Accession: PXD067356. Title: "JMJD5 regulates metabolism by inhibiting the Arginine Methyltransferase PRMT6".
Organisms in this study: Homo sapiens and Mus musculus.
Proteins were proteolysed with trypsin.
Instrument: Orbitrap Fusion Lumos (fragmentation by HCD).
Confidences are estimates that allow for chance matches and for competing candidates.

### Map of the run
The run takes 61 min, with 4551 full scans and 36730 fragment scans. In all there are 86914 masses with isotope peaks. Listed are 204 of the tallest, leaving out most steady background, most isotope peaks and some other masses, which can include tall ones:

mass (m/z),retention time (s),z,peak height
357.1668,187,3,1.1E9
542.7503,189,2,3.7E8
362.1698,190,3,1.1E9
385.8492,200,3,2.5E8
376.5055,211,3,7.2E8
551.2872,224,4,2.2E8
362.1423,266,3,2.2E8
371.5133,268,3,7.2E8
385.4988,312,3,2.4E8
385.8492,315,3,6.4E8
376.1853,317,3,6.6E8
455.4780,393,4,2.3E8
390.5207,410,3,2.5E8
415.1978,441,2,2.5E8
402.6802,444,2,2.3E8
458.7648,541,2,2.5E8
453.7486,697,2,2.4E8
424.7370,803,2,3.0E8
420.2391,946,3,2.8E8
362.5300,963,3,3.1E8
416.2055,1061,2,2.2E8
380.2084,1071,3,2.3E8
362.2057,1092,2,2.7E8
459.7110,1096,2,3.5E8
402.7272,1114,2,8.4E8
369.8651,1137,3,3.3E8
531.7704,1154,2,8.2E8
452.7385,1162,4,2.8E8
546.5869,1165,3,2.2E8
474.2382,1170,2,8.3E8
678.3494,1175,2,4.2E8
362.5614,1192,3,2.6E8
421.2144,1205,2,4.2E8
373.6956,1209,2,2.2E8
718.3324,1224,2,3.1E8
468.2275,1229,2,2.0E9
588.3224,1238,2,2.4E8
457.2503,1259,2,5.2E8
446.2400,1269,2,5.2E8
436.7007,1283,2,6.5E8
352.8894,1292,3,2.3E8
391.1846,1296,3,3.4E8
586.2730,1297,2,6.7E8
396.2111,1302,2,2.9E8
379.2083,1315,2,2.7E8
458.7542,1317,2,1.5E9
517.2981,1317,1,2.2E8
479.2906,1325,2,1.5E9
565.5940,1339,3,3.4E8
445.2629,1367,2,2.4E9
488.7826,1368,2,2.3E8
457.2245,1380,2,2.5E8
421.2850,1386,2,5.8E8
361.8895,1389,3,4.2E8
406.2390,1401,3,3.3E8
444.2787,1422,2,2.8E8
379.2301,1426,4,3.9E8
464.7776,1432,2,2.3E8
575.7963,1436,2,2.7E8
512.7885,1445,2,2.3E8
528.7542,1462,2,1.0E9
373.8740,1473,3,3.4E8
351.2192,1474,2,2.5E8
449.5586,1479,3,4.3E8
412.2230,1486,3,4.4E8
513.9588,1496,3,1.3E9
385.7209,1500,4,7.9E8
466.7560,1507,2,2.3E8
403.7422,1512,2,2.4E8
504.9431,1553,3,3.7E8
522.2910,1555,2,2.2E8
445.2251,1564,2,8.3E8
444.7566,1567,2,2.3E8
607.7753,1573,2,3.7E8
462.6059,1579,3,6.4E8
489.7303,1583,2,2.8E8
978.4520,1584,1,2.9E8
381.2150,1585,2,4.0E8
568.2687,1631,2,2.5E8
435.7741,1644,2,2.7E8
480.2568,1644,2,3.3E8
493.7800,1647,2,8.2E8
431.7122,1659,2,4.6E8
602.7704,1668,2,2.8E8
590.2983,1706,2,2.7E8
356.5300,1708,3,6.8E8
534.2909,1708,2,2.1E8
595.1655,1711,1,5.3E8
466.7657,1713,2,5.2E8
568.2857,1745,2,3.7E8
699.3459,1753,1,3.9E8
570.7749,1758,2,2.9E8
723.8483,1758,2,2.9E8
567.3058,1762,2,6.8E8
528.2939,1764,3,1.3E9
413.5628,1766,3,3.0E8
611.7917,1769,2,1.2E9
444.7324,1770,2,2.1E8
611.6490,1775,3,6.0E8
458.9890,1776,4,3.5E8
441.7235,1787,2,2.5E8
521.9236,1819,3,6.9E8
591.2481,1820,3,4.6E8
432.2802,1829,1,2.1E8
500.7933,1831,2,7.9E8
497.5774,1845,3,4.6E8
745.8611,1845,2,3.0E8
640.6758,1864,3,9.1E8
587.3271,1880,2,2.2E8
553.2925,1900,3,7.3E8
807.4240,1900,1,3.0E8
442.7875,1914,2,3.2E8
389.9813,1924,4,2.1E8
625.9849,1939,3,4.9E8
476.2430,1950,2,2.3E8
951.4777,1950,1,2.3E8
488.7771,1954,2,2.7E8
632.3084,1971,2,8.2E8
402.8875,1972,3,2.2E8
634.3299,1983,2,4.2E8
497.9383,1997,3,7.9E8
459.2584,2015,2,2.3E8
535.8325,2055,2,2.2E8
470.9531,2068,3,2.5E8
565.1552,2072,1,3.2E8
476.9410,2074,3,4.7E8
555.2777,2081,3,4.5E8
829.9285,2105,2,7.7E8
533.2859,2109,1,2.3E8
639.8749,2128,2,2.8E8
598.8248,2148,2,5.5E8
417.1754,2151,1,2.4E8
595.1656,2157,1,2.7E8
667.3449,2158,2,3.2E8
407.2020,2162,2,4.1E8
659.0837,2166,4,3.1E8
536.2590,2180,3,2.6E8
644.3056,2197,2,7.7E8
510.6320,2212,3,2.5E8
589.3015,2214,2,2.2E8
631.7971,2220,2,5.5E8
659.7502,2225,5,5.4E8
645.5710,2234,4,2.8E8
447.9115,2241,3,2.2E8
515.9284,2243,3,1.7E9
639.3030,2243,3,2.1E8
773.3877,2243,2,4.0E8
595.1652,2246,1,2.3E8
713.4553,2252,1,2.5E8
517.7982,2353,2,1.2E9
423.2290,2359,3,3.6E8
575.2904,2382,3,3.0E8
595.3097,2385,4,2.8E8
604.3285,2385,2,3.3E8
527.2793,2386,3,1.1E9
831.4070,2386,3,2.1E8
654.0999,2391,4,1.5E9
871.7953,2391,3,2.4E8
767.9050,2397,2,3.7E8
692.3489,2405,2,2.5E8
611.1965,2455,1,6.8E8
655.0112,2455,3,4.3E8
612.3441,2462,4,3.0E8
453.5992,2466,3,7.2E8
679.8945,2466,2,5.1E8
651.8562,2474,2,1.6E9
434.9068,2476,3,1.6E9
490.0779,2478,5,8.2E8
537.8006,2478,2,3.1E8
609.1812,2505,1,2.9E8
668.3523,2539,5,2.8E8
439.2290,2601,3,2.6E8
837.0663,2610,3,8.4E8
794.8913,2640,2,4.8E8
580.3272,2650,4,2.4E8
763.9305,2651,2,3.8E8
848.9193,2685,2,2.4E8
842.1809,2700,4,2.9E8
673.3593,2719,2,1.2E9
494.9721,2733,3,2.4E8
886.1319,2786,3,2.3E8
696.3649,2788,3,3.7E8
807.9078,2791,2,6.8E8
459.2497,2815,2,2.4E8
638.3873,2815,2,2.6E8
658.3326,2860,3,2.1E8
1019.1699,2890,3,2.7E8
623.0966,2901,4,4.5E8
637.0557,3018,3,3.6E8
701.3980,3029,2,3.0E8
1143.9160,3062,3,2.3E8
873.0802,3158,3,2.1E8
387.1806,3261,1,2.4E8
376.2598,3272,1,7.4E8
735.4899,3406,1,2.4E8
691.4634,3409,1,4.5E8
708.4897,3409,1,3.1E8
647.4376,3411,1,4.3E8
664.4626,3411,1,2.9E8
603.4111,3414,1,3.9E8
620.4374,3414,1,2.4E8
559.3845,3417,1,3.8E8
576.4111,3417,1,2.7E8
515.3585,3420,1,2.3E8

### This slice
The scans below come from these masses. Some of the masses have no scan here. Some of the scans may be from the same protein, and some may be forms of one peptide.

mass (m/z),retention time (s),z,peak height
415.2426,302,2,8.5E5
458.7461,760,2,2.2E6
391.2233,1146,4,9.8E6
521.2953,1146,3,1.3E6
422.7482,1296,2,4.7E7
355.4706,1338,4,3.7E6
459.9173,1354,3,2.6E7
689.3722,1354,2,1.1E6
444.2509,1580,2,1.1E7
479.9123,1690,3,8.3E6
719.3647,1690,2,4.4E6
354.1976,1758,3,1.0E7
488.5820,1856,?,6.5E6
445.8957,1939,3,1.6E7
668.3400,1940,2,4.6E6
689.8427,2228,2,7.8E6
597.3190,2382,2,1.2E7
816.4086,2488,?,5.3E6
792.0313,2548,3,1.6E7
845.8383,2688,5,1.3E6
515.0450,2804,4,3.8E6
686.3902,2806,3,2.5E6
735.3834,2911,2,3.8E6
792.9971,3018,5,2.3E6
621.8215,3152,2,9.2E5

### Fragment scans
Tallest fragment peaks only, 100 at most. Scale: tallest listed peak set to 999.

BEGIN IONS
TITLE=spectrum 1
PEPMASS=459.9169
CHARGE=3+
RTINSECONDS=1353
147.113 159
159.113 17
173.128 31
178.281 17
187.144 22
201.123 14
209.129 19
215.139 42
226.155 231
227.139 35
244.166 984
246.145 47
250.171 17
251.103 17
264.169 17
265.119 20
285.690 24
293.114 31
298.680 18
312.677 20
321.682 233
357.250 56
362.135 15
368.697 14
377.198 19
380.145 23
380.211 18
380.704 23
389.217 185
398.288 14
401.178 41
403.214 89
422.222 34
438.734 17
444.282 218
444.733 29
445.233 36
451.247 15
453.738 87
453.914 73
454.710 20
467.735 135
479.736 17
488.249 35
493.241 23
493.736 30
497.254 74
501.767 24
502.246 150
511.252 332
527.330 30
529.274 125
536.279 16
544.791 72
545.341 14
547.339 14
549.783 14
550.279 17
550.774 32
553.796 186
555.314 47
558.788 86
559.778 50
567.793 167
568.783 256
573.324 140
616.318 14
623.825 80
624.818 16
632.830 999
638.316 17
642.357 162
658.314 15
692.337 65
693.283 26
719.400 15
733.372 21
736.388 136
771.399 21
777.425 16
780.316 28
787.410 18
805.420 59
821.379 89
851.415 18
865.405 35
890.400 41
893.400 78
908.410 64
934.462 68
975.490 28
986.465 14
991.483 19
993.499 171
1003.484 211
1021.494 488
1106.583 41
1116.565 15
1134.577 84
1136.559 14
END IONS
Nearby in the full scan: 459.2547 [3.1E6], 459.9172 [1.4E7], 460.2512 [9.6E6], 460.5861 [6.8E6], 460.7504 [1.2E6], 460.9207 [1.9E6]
Matched peaks:
147.113 y1 +K
244.166 y2 +P
357.250 y3 +L
444.282 y4 +S
573.324 y5 +E
736.388 y6 +Y
368.697 y6 2+
851.415 y7 +D
1136.559 y9 +RE
568.783 y9 2+
632.830 y10 2+ +K
422.222 y10 3+
398.288 b3 +IKR
527.330 b4 +E
264.169 b4 2+
642.357 b5 +D
321.682 b5 2+
805.420 b6 +Y
403.214 b6 2+
934.462 b7 +E
467.735 b7 2+
1021.494 b8 +S
511.252 b8 2+
1134.577 b9 +L
567.793 b9 2+
616.318 b10 2+ +P
226.155 y2-H2O
227.139 y2-NH3
555.314 y5-H2O
559.778 y9-H2O 2+
623.825 y10-H2O 2+
312.677 b5-H2O 2+
787.410 b6-H2O
1003.484 b8-H2O
502.246 b8-H2O 2+
1116.565 b9-H2O
558.788 b9-H2O 2+
777.425 a6
993.499 a8
1106.583 a9
453.914 precursor-H2O 3+
173.128 SL-CO internal
201.123 SL internal
265.119 YE-CO internal
293.114 YE internal
362.135 YES-H2O internal
380.145 YES internal
401.178 RED internal
529.274 KRED internal
Sequence: IKREDYESLPK 99%
From: Deoxynucleoside triphosphate triphosphohydrolase SAMHD1 (SAMHD1, Q9Y3Z3)

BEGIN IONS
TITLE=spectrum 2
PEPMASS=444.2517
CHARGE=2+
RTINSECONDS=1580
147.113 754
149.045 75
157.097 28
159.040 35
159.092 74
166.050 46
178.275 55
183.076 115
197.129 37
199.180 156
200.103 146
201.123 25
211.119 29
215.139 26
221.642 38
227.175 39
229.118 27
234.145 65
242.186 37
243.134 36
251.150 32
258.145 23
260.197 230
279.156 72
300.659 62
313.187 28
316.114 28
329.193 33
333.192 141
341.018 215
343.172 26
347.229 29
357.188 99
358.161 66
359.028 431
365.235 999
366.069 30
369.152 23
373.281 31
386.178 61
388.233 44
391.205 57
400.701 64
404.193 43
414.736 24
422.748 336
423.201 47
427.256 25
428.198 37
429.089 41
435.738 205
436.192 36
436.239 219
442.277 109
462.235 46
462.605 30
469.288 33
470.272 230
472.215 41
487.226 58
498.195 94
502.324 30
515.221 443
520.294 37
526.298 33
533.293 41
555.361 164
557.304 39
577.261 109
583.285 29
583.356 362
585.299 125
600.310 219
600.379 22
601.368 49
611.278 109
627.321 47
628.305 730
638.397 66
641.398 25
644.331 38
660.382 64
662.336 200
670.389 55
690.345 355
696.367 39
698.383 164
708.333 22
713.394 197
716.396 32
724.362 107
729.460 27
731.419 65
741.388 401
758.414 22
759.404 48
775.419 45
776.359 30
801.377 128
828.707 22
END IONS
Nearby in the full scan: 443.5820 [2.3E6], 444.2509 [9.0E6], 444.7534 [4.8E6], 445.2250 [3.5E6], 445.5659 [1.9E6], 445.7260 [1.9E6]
Matched peaks:
147.113 y1 +K
260.197 y2 +L
373.281 y3 +I
502.324 y4 +E
729.460 y6 +AR
365.235 y6 2+
159.040 b1 +[Carbamyl]-D
386.178 b3 +AR
515.221 b4 +E
628.305 b5 +I
741.388 b6 +L
242.186 y2-H2O
641.398 y5-NH3
369.152 b3-NH3
498.195 b4-NH3
611.278 b5-NH3
724.362 b6-NH3
487.226 a4
600.310 a5
713.394 a6
435.738 precursor-NH3 2+
357.188 ARE internal
470.272 AREI internal
436.239 precursor-NH3 2+ 13C
Sequence: [Carbamyl]-DAREILK 85%
From: Deoxynucleoside triphosphate triphosphohydrolase SAMHD1 (SAMHD1, Q9Y3Z3)

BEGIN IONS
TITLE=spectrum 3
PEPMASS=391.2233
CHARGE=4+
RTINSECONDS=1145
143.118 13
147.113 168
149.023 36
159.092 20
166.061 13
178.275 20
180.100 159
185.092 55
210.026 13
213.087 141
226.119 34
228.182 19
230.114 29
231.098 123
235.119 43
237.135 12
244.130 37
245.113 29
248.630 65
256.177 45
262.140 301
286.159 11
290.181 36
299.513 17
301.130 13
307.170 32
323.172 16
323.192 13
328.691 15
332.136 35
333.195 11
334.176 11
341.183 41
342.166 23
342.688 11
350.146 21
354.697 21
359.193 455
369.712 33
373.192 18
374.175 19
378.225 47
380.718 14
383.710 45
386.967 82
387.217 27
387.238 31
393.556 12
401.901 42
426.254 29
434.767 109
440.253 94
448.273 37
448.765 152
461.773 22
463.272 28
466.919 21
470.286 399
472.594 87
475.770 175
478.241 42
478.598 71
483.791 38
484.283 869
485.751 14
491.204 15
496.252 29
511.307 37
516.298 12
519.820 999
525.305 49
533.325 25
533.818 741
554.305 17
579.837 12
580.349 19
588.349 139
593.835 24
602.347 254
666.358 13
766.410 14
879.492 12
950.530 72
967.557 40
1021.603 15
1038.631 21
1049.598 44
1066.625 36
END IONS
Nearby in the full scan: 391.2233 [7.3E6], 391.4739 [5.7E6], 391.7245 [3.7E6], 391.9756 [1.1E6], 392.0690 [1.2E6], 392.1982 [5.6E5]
Matched peaks:
147.113 y1 +K
262.140 y2 +D
359.193 y3 +P
180.100 y3 2+
496.252 y4 +H
248.630 y4 2+
666.358 y6 +AV
301.130 b2 +HY
307.170 b4 2+ +RR
342.688 b5 2+ +A
448.765 b7 2+ +VL
299.513 b7 3+
967.557 b8 +A
484.283 b8 2+
323.192 b8 3+
1066.625 b9 +V
533.818 b9 2+
602.347 b10 2+ +H
401.901 b10 3+
472.594 b12 3+ +PD
244.130 y2-H2O
245.113 y2-NH3
341.183 y3-H2O
342.166 y3-NH3
478.241 y4-H2O
334.176 b5-NH3 2+
766.410 b6-NH3
383.710 b6-NH3 2+
879.492 b7-NH3
440.253 b7-NH3 2+
950.530 b8-NH3
475.770 b8-NH3 2+
1049.598 b9-NH3
525.305 b9-NH3 2+
593.835 b10-NH3 2+
1038.631 a9
386.967 precursor-NH3 4+
185.092 PD-CO internal
213.087 PD internal
235.119 HP internal
237.135 VH internal
350.146 HPD internal
387.217 precursor-NH3 4+ 13C
Sequence: HYRRAVLAVHPDK 99%
From: Cyclin-G-associated kinase (GAK, O14976)

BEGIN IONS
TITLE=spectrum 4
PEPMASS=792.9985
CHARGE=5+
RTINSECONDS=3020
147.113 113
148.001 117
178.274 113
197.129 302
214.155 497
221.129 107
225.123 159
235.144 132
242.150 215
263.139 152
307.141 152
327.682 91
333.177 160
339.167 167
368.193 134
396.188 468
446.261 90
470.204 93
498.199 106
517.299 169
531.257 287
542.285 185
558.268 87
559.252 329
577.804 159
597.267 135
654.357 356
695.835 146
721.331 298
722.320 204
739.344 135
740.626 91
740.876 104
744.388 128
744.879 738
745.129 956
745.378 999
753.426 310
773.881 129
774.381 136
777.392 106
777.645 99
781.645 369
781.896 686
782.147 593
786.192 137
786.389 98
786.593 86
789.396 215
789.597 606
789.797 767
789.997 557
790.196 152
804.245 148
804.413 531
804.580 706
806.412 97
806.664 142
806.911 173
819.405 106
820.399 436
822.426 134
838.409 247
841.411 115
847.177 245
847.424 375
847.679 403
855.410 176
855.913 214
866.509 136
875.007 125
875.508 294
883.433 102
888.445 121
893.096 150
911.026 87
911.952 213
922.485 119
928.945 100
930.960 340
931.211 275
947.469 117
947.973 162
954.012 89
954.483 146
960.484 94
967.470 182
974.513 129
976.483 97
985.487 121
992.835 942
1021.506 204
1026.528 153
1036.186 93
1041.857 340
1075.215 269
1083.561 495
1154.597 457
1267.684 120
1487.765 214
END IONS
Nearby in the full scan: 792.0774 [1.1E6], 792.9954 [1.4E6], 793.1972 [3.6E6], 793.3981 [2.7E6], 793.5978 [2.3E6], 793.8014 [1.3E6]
Matched peaks:
147.113 y1 +K
333.177 y3 +GE
446.261 y4 +L
517.299 y5 +A
654.357 y6 +H
327.682 y6 2+
753.426 y7 +V
866.509 y8 +L
1083.561 y10 +GC[Carbamidomethyl]
542.285 y10 2+
1154.597 y11 +A
577.804 y11 2+
1267.684 y12 +L
1487.765 y14 +GY
744.388 y14 2+
822.426 y16 2+ +GV
922.485 y18 2+ +SL
960.484 y27 3+
992.835 y28 3+ +P
1041.857 y29 3+ +F
242.150 b2 +QL
739.344 b7
838.409 b8 +V
985.487 b9 +F
225.123 b2-NH3
339.167 b4-NH3
396.188 b5-NH3
558.268 b6-H2O
559.252 b6-NH3
721.331 b7-H2O
722.320 b7-NH3
820.399 b8-H2O
967.470 b9-H2O
214.155 a2
789.396 precursor-H2O 5+
789.597 precursor-NH3 5+
789.797 precursor-NH3 5+ 13C
789.997 precursor-NH3 5+ 13C2
790.196 precursor-NH3 5+ 13C3
Sequence: QLGGGYYVFPGASHNRFEHSLGVGYLAGC[Carbamidomethyl]LVHALGEK 99%
From: Deoxynucleoside triphosphate triphosphohydrolase SAMHD1 (SAMHD1, Q9Y3Z3)

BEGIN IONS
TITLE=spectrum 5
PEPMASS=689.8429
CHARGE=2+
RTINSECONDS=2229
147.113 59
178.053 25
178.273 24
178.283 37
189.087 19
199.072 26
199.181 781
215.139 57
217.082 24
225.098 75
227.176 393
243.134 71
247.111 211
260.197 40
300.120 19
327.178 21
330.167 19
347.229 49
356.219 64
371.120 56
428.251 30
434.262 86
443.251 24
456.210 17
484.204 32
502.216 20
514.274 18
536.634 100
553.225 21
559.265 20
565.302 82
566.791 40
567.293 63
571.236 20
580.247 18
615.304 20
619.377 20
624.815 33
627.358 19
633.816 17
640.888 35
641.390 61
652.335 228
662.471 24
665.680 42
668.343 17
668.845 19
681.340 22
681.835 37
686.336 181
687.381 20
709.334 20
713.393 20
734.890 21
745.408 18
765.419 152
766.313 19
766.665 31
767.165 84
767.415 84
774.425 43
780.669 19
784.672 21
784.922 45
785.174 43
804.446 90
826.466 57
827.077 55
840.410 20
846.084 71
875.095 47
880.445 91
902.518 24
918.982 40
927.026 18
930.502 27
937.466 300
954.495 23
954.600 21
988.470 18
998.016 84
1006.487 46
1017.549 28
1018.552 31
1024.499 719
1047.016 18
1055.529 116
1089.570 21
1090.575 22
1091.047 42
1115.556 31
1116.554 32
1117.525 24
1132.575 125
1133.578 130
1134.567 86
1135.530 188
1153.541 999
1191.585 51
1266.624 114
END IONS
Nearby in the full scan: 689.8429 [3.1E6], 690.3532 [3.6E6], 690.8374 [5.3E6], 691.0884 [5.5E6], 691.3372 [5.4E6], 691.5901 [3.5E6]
Matched peaks: none
Sequence: unknown

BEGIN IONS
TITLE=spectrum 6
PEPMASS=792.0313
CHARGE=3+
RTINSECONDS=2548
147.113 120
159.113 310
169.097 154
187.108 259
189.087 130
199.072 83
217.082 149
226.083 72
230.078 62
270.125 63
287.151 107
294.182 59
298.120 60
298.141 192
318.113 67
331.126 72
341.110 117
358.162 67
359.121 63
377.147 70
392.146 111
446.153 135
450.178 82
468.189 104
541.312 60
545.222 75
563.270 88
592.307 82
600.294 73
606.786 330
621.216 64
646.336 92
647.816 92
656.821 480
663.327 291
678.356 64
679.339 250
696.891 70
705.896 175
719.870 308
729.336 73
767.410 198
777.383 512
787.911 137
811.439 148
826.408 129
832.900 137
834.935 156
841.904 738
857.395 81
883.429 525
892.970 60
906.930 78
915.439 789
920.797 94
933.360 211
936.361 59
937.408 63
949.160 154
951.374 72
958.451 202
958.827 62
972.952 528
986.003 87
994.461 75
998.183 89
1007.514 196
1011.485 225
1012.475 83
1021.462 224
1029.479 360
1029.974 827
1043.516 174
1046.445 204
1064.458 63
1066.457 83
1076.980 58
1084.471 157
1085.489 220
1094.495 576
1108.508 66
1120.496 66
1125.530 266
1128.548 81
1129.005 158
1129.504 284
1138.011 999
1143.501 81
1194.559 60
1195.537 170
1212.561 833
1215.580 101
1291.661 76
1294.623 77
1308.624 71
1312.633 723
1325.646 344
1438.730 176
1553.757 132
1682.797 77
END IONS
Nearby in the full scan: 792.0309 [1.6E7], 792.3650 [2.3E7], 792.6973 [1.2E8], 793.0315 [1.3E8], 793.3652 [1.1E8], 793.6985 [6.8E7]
Matched peaks:
147.113 y1 +K
592.307 y5
679.339 y6 +S
826.408 y7 +F
883.429 y8 +G
1011.485 y9 +Q
1125.530 y10 +N
563.270 y10 2+
1212.561 y11 +S
606.786 y11 2+
1325.646 y12 +L
663.327 y12 2+
1438.730 y13 +L
719.870 y13 2+
1553.757 y14 +D
777.383 y14 2+
1682.797 y15 +E
841.904 y15 2+
915.439 y16 2+ +F
972.952 y17 2+ +D
1029.974 y18 2+ +N
1094.495 y19 2+ +E
1138.011 y20 2+ +S
187.108 b2 +VS
545.222 b5 +END
936.361 b8 +FED
994.461 y9-NH3
1108.508 y10-NH3
1194.559 y11-H2O
1195.537 y11-NH3
1308.624 y12-NH3
832.900 y15-H2O 2+
906.930 y16-NH3 2+
1021.462 y18-NH3 2+
1085.489 y19-H2O 2+
1129.005 y20-H2O 2+
1129.504 y20-NH3 2+
169.097 b2-H2O
298.141 b3-H2O
159.113 a2
189.087 SE-CO internal
199.072 SE-H2O internal
217.082 SE internal
230.078 ND internal
331.126 SEN internal
341.110 END-H2O internal
358.162 EDL internal
359.121 END internal
377.147 NDF internal
392.146 DFE internal
446.153 SEND internal
Sequence: VSENDFEDLLSNQGFSSRSDK 99%
From: Cyclin-G-associated kinase (GAK, O14976)
Likely also present: QWTSMMEGLPSVATQEANMHK/3 at m/z 792.70, with y5 600.294, y6 729.336, y7 857.395, b8 951.374, y9 1029.479, b9 1064.458, y10 1128.548, y11 1215.580, y12 1312.633

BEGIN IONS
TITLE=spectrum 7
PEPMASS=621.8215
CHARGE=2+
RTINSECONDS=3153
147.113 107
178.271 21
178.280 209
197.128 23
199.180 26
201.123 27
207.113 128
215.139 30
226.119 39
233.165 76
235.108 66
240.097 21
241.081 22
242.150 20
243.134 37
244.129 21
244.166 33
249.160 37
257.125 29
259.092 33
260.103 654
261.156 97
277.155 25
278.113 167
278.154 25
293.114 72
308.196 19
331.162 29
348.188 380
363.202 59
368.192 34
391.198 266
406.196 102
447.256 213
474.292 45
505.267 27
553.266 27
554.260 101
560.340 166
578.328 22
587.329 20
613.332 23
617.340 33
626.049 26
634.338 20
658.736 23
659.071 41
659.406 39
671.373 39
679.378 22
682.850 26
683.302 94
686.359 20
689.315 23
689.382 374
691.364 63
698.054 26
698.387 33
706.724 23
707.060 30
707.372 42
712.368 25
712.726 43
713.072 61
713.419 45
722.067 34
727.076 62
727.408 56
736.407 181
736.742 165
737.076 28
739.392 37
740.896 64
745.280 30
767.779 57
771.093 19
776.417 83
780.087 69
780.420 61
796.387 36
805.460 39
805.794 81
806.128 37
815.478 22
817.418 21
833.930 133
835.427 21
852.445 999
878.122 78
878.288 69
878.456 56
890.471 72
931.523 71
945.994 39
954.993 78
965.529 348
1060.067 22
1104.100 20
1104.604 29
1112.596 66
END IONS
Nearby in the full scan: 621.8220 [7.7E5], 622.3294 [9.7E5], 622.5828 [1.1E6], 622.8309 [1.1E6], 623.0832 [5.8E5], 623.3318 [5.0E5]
Matched peaks:
147.113 y1 +K
261.156 y2 +N
348.188 y3 +S
447.256 y4 +V
560.340 y5 +I
689.382 y6 +E
852.445 y7 +Y
965.529 y8 +L
1112.596 y9 +F
278.113 b2 +[Carbamyl]-SF
391.198 b3 +L
554.260 b4 +Y
683.302 b5 +E
796.387 b6 +I
244.129 y2-NH3
331.162 y3-NH3
671.373 y6-H2O
835.427 y7-NH3
260.103 b2-H2O
363.202 a3
215.139 EI-CO internal
243.134 EI internal
249.160 LY-CO internal
277.155 LY internal
293.114 YE internal
406.196 LYE internal
505.267 YEIV internal
553.266 FLYE internal
Sequence: [Carbamyl]-SFLYEIVSNK 90%
From: Deoxynucleoside triphosphate triphosphohydrolase SAMHD1 (SAMHD1, Q9Y3Z3)

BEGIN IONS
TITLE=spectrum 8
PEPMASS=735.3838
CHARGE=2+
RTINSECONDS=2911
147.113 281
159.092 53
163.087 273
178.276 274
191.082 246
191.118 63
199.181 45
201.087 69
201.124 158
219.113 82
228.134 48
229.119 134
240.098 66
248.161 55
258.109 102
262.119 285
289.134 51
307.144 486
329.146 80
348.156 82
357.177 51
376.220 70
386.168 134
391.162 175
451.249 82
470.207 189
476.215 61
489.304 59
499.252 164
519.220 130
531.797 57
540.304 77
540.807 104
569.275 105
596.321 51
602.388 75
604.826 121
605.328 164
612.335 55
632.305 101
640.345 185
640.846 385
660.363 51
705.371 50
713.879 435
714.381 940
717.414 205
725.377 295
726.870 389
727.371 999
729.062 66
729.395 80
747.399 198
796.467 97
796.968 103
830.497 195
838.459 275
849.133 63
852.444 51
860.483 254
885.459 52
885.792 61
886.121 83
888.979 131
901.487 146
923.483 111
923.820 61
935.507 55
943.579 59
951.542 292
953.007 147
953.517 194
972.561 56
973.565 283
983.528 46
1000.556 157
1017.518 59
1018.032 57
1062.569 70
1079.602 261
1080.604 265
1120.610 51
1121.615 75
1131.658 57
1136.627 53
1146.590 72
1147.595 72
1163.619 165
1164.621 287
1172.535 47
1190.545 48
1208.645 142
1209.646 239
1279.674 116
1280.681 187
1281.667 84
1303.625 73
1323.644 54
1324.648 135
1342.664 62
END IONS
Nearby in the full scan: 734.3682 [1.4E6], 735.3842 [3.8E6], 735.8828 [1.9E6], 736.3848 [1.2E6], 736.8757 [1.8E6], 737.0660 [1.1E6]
Matched peaks:
147.113 y1 +K
307.144 y2 +C[Carbamidomethyl]
470.207 y3 +Y
569.275 y4 +V
725.377 y5 +R
838.459 y6 +I
951.542 y7 +L
1079.602 y8 +Q
540.304 y8 2+
1208.645 y9 +E
604.826 y9 2+
1279.674 y10 +A
640.345 y10 2+
191.082 b1 +[Carbamyl]-F
262.119 b2 +A
391.162 b3 +E
519.220 b4 +Q
632.305 b5 +L
901.487 b7 +IR
451.249 b7 2+
1000.556 b8 +V
1163.619 b9 +Y
1323.644 b10 +C[Carbamidomethyl]
289.134 y2-H2O
1062.569 y8-NH3
531.797 y8-NH3 2+
727.371 b6-H2O
983.528 b8-NH3
1146.590 b9-NH3
163.087 a1
972.561 a8
726.870 precursor-NH3 2+
201.087 AE internal
240.098 EQ-H2O internal
258.109 EQ internal
329.146 AEQ internal
540.807 y8 2+ 13C
605.328 y9 2+ 13C
1080.604 y8 13C
1147.595 b9-NH3 13C
Sequence: [Carbamyl]-FAEQLIRVYC[Carbamidomethyl]K 90%
From: Deoxynucleoside triphosphate triphosphohydrolase SAMHD1 (SAMHD1, Q9Y3Z3)

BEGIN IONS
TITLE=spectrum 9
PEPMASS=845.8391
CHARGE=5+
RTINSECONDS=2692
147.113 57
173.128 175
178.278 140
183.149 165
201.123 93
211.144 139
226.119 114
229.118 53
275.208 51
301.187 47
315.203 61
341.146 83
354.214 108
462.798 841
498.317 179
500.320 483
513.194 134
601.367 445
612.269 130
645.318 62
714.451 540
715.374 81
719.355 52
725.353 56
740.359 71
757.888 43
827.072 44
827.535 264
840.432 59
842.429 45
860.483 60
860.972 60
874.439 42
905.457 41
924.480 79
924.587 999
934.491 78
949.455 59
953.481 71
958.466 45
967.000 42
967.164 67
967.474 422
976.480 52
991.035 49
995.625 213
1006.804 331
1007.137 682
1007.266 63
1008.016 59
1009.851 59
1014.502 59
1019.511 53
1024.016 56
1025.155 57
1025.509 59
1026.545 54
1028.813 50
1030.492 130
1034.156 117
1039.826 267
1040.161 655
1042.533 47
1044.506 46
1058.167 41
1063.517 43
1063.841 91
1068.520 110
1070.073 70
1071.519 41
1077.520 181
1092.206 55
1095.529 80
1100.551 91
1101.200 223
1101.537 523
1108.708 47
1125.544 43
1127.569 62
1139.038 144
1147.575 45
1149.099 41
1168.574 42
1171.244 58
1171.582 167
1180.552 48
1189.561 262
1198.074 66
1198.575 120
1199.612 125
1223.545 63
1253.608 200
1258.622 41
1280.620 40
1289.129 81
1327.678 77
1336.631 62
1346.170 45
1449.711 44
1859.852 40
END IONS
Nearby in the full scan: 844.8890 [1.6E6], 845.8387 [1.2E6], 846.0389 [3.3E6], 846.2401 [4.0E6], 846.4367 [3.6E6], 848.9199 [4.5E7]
Matched peaks:
147.113 y1 +K
275.208 y2 +K
500.320 y4 +PQ
601.367 y5 +T
301.187 y5 2+
714.451 y6 +I
827.535 y7 +L
924.587 y8 +P
462.798 y8 2+
995.625 y9 +A
498.317 y9 2+
1108.708 y10 +I
860.483 y16 2+
201.123 b2 +SL
953.481 b8
1100.551 b9 +F
1199.612 b10 +V
1327.678 b11 +Q
1859.852 b15
1139.038 b18 2+ +RNF
1189.561 b19 2+ +T
1253.608 b20 2+ +K
949.455 b23 3+ +PQD
1006.804 b25 3+ +GD
1039.826 b26 3+ +V
1077.520 b27 3+ +I
1101.200 b28 3+ +A
1171.244 b30 3+ +PL
1180.552 b19-H2O 2+
173.128 a2
842.429 precursor-NH3 5+
183.149 PL-CO internal
211.144 PL internal
226.119 PQ internal
341.146 PQD internal
354.214 KPQ internal
513.194 PQDGD internal
1007.137 b25 3+ 13C
1040.161 b26 3+ 13C
1101.537 b28 3+ 13C
1171.582 b30 3+ 13C
Sequence: SLYAARQYFVQWC[Carbamidomethyl]ADRNFTKPQDGDVIAPLITPQKK 99%
From: Deoxynucleoside triphosphate triphosphohydrolase SAMHD1 (SAMHD1, Q9Y3Z3)
Likely also present: TRGGSPYNQFDIIPGDTLGGHTGPAGDSWLPAK/4 at m/z 846.42, with y3 315.203, b11 1223.545, b12 1336.631, b13 1449.711

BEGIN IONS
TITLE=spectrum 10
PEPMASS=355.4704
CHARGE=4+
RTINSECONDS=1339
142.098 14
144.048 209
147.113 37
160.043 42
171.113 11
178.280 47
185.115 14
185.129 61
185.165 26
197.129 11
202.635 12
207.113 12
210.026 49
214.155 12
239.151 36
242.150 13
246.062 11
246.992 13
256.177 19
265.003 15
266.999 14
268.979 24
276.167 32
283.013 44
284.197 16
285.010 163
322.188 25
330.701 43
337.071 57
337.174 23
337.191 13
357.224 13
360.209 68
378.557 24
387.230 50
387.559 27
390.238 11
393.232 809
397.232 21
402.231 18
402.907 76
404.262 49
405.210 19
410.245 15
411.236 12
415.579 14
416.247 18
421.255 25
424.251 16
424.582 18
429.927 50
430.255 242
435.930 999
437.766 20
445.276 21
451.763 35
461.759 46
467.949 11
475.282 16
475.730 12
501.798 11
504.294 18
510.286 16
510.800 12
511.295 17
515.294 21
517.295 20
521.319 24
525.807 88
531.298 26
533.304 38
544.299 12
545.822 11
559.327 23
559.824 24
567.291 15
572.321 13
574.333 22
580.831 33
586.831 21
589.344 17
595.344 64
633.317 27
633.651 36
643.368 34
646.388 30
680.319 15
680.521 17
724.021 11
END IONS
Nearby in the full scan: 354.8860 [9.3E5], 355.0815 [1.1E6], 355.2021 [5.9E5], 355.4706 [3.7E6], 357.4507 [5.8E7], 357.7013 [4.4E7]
Matched peaks:
147.113 y1 +K
404.262 y3 +TR
202.635 y3 2+
533.304 y4 +E
646.388 y5 +I
475.282 y7 2+ +FR
525.807 y8 2+ +T
402.907 y9 3+ +R
435.930 y10 3+ +V
515.294 y4-H2O
393.232 y6-NH3 2+
517.295 y8-NH3 2+
595.344 y9-NH3 2+
185.165 a2
256.177 VR internal
357.224 VRT internal
504.294 VRTF internal
Sequence: IVRTFRIETRK 95%
From: Eukaryotic translation initiation factor 3 subunit G (EIF3G, O75821)

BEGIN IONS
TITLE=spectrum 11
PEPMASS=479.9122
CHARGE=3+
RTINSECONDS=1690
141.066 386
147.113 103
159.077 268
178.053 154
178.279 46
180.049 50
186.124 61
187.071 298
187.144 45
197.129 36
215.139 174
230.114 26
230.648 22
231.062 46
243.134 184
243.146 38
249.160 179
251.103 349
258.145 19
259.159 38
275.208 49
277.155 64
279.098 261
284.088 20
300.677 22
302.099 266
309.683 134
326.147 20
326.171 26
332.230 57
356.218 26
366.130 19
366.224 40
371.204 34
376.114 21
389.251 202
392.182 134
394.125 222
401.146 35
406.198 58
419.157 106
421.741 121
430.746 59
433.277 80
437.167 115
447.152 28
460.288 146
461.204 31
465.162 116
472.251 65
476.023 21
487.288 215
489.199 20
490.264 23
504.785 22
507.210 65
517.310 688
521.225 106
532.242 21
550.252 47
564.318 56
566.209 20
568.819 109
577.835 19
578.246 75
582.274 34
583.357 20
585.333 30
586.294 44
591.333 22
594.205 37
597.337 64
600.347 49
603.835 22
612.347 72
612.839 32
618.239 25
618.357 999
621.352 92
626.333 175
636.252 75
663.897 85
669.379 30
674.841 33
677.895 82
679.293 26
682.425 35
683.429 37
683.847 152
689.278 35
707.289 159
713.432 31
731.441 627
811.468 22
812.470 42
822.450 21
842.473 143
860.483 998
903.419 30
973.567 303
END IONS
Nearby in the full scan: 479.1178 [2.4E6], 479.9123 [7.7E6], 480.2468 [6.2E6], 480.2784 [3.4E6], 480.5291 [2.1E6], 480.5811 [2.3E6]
Matched peaks:
147.113 y1 +K
275.208 y2 +K
332.230 y3 +G
389.251 y4 +G
460.288 y5 +A
230.648 y5 2+
517.310 y6 +G
259.159 y6 2+
618.357 y7 +T
309.683 y7 2+
731.441 y8 +I
366.224 y8 2+
860.483 y9 +E
430.746 y9 2+
973.567 y10 +I
487.288 y10 2+
568.819 y11 2+ +Y
626.333 y12 2+ +D
683.847 y13 2+ +D
187.071 b2 +AD
302.099 b3 +D
465.162 b4 +Y
578.246 b5 +I
707.289 b6 +E
600.347 y7-H2O
300.677 y7-H2O 2+
713.432 y8-H2O
842.473 y9-H2O
421.741 y9-H2O 2+
674.841 y13-H2O 2+
284.088 b3-H2O
447.152 b4-H2O
689.278 b6-H2O
903.419 b8-H2O
159.077 a2
437.167 a4
550.252 a5
679.293 a6
186.124 GK internal
187.144 IT-CO internal
197.129 IT-H2O internal
215.139 IT internal
230.114 TGA internal
231.062 DD internal
243.134 IE internal
243.146 GGK internal
249.160 YI-CO internal
251.103 DY-CO internal
277.155 YI internal
279.098 DY internal
356.218 IEI internal
392.182 DYI internal
394.125 DDY internal
406.198 YIE internal
507.210 DDYI internal
521.225 DYIE internal
Sequence: ADDYIEITGAGGKK 99%
From: Deoxynucleoside triphosphate triphosphohydrolase SAMHD1 (SAMHD1, Q9Y3Z3)

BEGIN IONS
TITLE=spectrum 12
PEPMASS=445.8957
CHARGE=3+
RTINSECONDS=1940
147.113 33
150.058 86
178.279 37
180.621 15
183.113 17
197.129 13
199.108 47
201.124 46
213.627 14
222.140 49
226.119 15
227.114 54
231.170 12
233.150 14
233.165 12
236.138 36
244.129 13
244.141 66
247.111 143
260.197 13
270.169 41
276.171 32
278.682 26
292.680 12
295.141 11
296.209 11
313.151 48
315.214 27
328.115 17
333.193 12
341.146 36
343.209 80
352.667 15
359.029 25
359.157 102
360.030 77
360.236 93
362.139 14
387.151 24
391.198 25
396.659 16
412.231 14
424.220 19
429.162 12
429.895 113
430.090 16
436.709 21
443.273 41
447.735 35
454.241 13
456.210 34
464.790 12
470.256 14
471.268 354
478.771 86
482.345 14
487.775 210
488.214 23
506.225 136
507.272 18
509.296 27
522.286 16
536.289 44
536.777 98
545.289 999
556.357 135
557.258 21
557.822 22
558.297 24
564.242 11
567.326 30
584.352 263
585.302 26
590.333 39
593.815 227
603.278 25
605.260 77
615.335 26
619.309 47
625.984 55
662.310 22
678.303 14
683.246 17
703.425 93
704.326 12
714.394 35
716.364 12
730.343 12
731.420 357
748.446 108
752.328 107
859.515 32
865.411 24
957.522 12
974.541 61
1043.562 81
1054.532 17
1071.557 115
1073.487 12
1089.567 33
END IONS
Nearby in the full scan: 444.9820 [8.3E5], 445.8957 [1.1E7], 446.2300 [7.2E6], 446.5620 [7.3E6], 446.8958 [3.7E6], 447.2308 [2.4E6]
Matched peaks:
150.058 y1 +M
247.111 y2 +P
362.139 y3 +D
605.260 y5 +KD
752.328 y6 +F
865.411 y7 +L
244.141 b2 +SR
343.209 b3 +V
471.268 b4 +Q
236.138 b4 2+
584.352 b5 +L
292.680 b5 2+
731.420 b6 +F
859.515 b7 +K
974.541 b8 +D
487.775 b8 2+
1089.567 b9 +D
545.289 b9 2+
593.815 b10 2+ +P
227.114 b2-NH3
454.241 b4-NH3
567.326 b5-NH3
714.394 b6-NH3
957.522 b8-NH3
478.771 b8-H2O 2+
1071.557 b9-H2O
536.289 b9-H2O 2+
536.777 b9-NH3 2+
585.302 b10-NH3 2+
315.214 a3
443.273 a4
556.357 a5
703.425 a6
244.129 KD internal
276.171 FK internal
328.115 DDP internal
359.157 KDD internal
391.198 FKD internal
456.210 KDDP internal
506.225 FKDD internal
Sequence: SRVQLFKDDPM 99%
From: Deoxynucleoside triphosphate triphosphohydrolase SAMHD1 (SAMHD1, Q9Y3Z3)

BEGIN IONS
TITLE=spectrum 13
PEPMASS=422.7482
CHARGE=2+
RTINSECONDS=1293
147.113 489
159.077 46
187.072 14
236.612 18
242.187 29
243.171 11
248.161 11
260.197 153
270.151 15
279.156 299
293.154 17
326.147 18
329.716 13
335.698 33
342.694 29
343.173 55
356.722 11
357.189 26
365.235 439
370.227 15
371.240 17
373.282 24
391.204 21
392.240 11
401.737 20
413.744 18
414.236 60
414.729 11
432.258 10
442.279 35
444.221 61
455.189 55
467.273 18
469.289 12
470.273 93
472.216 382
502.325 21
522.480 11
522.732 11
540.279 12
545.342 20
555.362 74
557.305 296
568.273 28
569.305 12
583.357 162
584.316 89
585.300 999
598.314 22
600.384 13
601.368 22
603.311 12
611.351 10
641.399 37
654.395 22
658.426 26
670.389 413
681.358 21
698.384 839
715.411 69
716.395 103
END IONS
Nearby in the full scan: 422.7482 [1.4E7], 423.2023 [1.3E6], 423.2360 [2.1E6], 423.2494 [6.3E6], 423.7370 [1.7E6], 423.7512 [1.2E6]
Compared with scan 2, the neutral mass is about 43.01 Da lighter. The peaks in common include scan 2's y1, y2, y3, y4 and y6 2+. Shifted by that mass: scan 2's b3 to 343.173, b4 to 472.216, b5 to 585.300, b6 to 698.384.
Matched peaks:
147.113 y1 +K
260.197 y2 +L
373.282 y3 +I
502.325 y4 +E
658.426 y5 +R
329.716 y5 2+
365.235 y6 2+ +A
187.072 b2 +DA
343.173 b3 +R
472.216 b4 +E
236.612 b4 2+
585.300 b5 +I
293.154 b5 2+
698.384 b6 +L
242.187 y2-H2O
243.171 y2-NH3
641.399 y5-NH3
356.722 y6-NH3 2+
326.147 b3-NH3
455.189 b4-NH3
568.273 b5-NH3
681.358 b6-NH3
159.077 a2
444.221 a4
557.305 a5
670.389 a6
413.744 precursor-H2O 2+
414.236 precursor-NH3 2+
357.189 ARE internal
470.273 AREI internal
Sequence: DAREILK 99%
From: Deoxynucleoside triphosphate triphosphohydrolase SAMHD1 (SAMHD1, Q9Y3Z3)

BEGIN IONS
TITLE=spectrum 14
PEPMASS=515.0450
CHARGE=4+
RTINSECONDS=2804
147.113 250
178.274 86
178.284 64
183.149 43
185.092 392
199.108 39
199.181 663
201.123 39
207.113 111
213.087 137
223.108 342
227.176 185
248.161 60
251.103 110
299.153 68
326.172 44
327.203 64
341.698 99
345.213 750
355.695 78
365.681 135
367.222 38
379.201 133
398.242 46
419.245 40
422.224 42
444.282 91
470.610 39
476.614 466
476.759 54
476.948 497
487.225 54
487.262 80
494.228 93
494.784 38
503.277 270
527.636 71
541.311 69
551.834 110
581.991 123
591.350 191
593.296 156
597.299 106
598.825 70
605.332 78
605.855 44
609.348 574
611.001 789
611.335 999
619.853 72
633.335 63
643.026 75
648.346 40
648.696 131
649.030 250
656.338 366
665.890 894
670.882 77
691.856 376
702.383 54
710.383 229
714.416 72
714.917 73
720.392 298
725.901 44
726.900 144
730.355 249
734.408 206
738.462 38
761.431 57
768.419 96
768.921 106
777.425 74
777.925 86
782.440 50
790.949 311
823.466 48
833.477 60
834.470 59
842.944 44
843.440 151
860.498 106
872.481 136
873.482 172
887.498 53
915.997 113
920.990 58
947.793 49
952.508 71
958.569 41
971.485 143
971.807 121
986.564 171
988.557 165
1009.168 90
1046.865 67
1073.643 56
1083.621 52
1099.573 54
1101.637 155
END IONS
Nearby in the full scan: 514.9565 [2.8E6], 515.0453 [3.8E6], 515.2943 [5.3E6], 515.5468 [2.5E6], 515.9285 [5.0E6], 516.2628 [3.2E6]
Matched peaks:
147.113 y1 +K
379.201 y3 +TM
494.228 y4 +D
593.296 y5 +V
730.355 y6 +H
365.681 y6 2+
843.440 y7 +I
422.224 y7 2+
734.408 y12 2+
790.949 y13 2+ +I
527.636 y13 3+
872.481 y14 2+ +Y
581.991 y14 3+
915.997 y15 2+ +S
611.001 y15 3+
648.696 y16 3+ +L
227.176 b2 +LL
725.901 y12-NH3 2+
782.440 y13-NH3 2+
199.181 a2
611.335 y15 3+ 13C
649.030 y16 3+ 13C
Sequence: LLSYIQRLVQIHVDTMK 99%
From: Deoxynucleoside triphosphate triphosphohydrolase SAMHD1 (SAMHD1, Q9Y3Z3)

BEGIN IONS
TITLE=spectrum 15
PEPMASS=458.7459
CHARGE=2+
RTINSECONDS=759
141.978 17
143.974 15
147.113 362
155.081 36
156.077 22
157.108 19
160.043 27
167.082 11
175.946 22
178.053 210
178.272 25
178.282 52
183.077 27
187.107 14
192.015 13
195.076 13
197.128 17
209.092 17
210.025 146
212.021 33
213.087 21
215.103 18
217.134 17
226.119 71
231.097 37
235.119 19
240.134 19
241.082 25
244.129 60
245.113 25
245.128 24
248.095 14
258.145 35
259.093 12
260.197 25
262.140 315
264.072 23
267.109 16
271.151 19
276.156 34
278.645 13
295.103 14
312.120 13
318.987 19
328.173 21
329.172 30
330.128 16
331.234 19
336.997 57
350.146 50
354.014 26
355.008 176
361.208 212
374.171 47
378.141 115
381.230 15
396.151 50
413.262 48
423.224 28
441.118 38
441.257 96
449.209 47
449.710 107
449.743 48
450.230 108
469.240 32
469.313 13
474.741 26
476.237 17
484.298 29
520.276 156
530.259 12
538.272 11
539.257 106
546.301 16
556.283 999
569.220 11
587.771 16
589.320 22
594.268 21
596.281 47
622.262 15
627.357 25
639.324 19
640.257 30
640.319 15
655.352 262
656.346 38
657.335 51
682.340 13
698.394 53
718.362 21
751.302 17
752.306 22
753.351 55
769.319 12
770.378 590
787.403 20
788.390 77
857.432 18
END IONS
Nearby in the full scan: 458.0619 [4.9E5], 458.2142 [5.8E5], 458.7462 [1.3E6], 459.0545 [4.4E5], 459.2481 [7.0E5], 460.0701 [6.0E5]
Matched peaks:
147.113 y1 +K
262.140 y2 +D
361.208 y3 +V
476.237 y4 +D
589.320 y5 +I
271.151 b2 +RN
328.173 b3 +G
441.257 b4 +I
556.283 b5 +D
278.645 b5 2+
655.352 b6 +V
770.378 b7 +D
244.129 y2-H2O
245.113 y2-NH3
538.272 b5-H2O
539.257 b5-NH3
753.351 b7-NH3
413.262 a4
627.357 a6
449.743 precursor-H2O 2+
450.230 precursor-NH3 2+
187.107 DV-CO internal
215.103 DV internal
330.128 DVD internal
Sequence: RNGIDVDK 99%
From: Deoxynucleoside triphosphate triphosphohydrolase SAMHD1 (SAMHD1, Q9Y3Z3)
Likely also present: EEHPFEK/2 at m/z 458.21, with b2 259.093, y2 276.156, b3 396.151, y3 423.224, y4 520.276, y5 657.335, b6 769.319

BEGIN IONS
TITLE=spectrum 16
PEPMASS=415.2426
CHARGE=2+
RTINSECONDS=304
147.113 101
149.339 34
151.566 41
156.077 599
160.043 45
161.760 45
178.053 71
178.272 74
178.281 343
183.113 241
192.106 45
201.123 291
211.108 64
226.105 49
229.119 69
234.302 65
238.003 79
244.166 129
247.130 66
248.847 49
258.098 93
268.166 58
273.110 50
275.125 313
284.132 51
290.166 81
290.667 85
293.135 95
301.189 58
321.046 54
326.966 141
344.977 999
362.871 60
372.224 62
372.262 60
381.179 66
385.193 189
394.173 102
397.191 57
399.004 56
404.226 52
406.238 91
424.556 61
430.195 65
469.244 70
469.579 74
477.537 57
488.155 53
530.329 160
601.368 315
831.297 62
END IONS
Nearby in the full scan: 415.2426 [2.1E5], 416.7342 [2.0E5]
Matched peaks:
147.113 y1 +K
244.166 y2 +P
372.262 y3 +K
530.329 y5 +SA
601.368 y6 +A
301.189 y6 2+
229.119 b2 +EV
211.108 b2-H2O
201.123 a2
406.238 precursor-H2O 2+
Sequence: EVASAKPK 70%
From: Deoxynucleoside triphosphate triphosphohydrolase SAMHD1 (SAMHD1, Q9Y3Z3), if the peptide is right

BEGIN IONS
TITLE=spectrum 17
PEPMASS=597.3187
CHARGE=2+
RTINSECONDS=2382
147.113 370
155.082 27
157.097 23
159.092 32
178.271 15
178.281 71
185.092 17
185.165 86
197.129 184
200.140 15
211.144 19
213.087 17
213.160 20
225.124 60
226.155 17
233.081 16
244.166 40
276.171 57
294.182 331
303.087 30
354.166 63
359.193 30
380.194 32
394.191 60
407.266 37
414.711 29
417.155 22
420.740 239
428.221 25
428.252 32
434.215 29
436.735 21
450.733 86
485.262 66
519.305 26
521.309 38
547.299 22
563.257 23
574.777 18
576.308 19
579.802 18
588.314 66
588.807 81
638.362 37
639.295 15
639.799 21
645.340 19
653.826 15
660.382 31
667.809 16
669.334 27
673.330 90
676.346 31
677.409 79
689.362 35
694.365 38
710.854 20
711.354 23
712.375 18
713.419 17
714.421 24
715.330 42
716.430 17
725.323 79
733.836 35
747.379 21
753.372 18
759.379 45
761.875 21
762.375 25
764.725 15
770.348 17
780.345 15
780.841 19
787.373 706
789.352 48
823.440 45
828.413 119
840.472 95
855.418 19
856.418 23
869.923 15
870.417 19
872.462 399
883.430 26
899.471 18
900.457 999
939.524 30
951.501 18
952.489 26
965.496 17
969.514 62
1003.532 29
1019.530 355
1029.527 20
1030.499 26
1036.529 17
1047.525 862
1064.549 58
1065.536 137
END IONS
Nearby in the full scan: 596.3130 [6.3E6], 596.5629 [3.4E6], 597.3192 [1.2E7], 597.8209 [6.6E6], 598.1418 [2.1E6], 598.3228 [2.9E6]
Matched peaks:
147.113 y1 +K
294.182 y2 +F
407.266 y3 +L
521.309 y4 +N
677.409 y5 +R
840.472 y6 +Y
420.740 y6 2+
969.514 y7 +E
485.262 y7 2+
225.124 b2 +[Gln->pyro-Glu]-QI
354.166 b3 +E
673.330 b5 +YR
787.373 b6 +N
394.191 b6 2+
900.457 b7 +L
450.733 b7 2+
1047.525 b8 +F
276.171 y2-H2O
660.382 y5-NH3
823.440 y6-NH3
951.501 y7-H2O
952.489 y7-NH3
770.348 b6-NH3
883.430 b7-NH3
1030.499 b8-NH3
197.129 a2
645.340 a5
759.379 a6
872.462 a7
1019.530 a8
588.314 precursor-H2O 2+
588.807 precursor-NH3 2+
434.215 YRN internal
547.299 YRNL internal
563.257 EYRN internal
Sequence: [Gln->pyro-Glu]-QIEYRNLFK 99%
From: Deoxynucleoside triphosphate triphosphohydrolase SAMHD1 (SAMHD1, Q9Y3Z3)

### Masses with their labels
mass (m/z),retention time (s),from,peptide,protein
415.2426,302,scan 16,EVASAKPK (uncertain),"SAMHD1, if the peptide is right"
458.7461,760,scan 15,RNGIDVDK,SAMHD1
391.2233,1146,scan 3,HYRRAVLAVHPDK,GAK
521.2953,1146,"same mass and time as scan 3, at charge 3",HYRRAVLAVHPDK,GAK
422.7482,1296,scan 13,DAREILK,SAMHD1
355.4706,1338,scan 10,IVRTFRIETRK,EIF3G
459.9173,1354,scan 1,IKREDYESLPK,SAMHD1
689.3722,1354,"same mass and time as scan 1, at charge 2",IKREDYESLPK,SAMHD1
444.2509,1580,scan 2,[Carbamyl]-DAREILK,SAMHD1
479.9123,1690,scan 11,ADDYIEITGAGGKK,SAMHD1
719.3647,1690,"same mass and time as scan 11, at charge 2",ADDYIEITGAGGKK,SAMHD1
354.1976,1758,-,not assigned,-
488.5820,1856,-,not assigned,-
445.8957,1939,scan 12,SRVQLFKDDPM,SAMHD1
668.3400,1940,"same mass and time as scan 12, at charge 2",SRVQLFKDDPM,SAMHD1
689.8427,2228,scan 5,not assigned,-
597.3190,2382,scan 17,[Gln->pyro-Glu]-QIEYRNLFK,SAMHD1
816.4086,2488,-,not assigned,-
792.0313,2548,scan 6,VSENDFEDLLSNQGFSSRSDK,GAK
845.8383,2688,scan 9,SLYAARQYFVQWC[Carbamidomethyl]ADRNFTKPQDGDVIAPLITPQKK,SAMHD1
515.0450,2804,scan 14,LLSYIQRLVQIHVDTMK,SAMHD1
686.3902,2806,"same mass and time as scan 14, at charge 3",LLSYIQRLVQIHVDTMK,SAMHD1
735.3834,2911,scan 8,[Carbamyl]-FAEQLIRVYC[Carbamidomethyl]K,SAMHD1
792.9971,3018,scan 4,QLGGGYYVFPGASHNRFEHSLGVGYLAGC[Carbamidomethyl]LVHALGEK,SAMHD1
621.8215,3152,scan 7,[Carbamyl]-SFLYEIVSNK,SAMHD1

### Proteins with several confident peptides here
- Scans 1, 2, 4, 7, 8, 9, 11, 12, 13, 14, 15 and 17: 11 peptides of Deoxynucleoside triphosphate triphosphohydrolase SAMHD1 (SAMHD1, Q9Y3Z3). These scans cover residues 100-116, 149-185, 295-312, 393-406, 440-455, 468-478, 545-555, 561-596 and 616-626 of its 626 residues. Scan 16 may belong here too.
- Scans 3 and 6: 2 peptides of Cyclin-G-associated kinase (GAK, O14976). These scans cover residues 1175-1195 and 1266-1278 of its 1311 residues.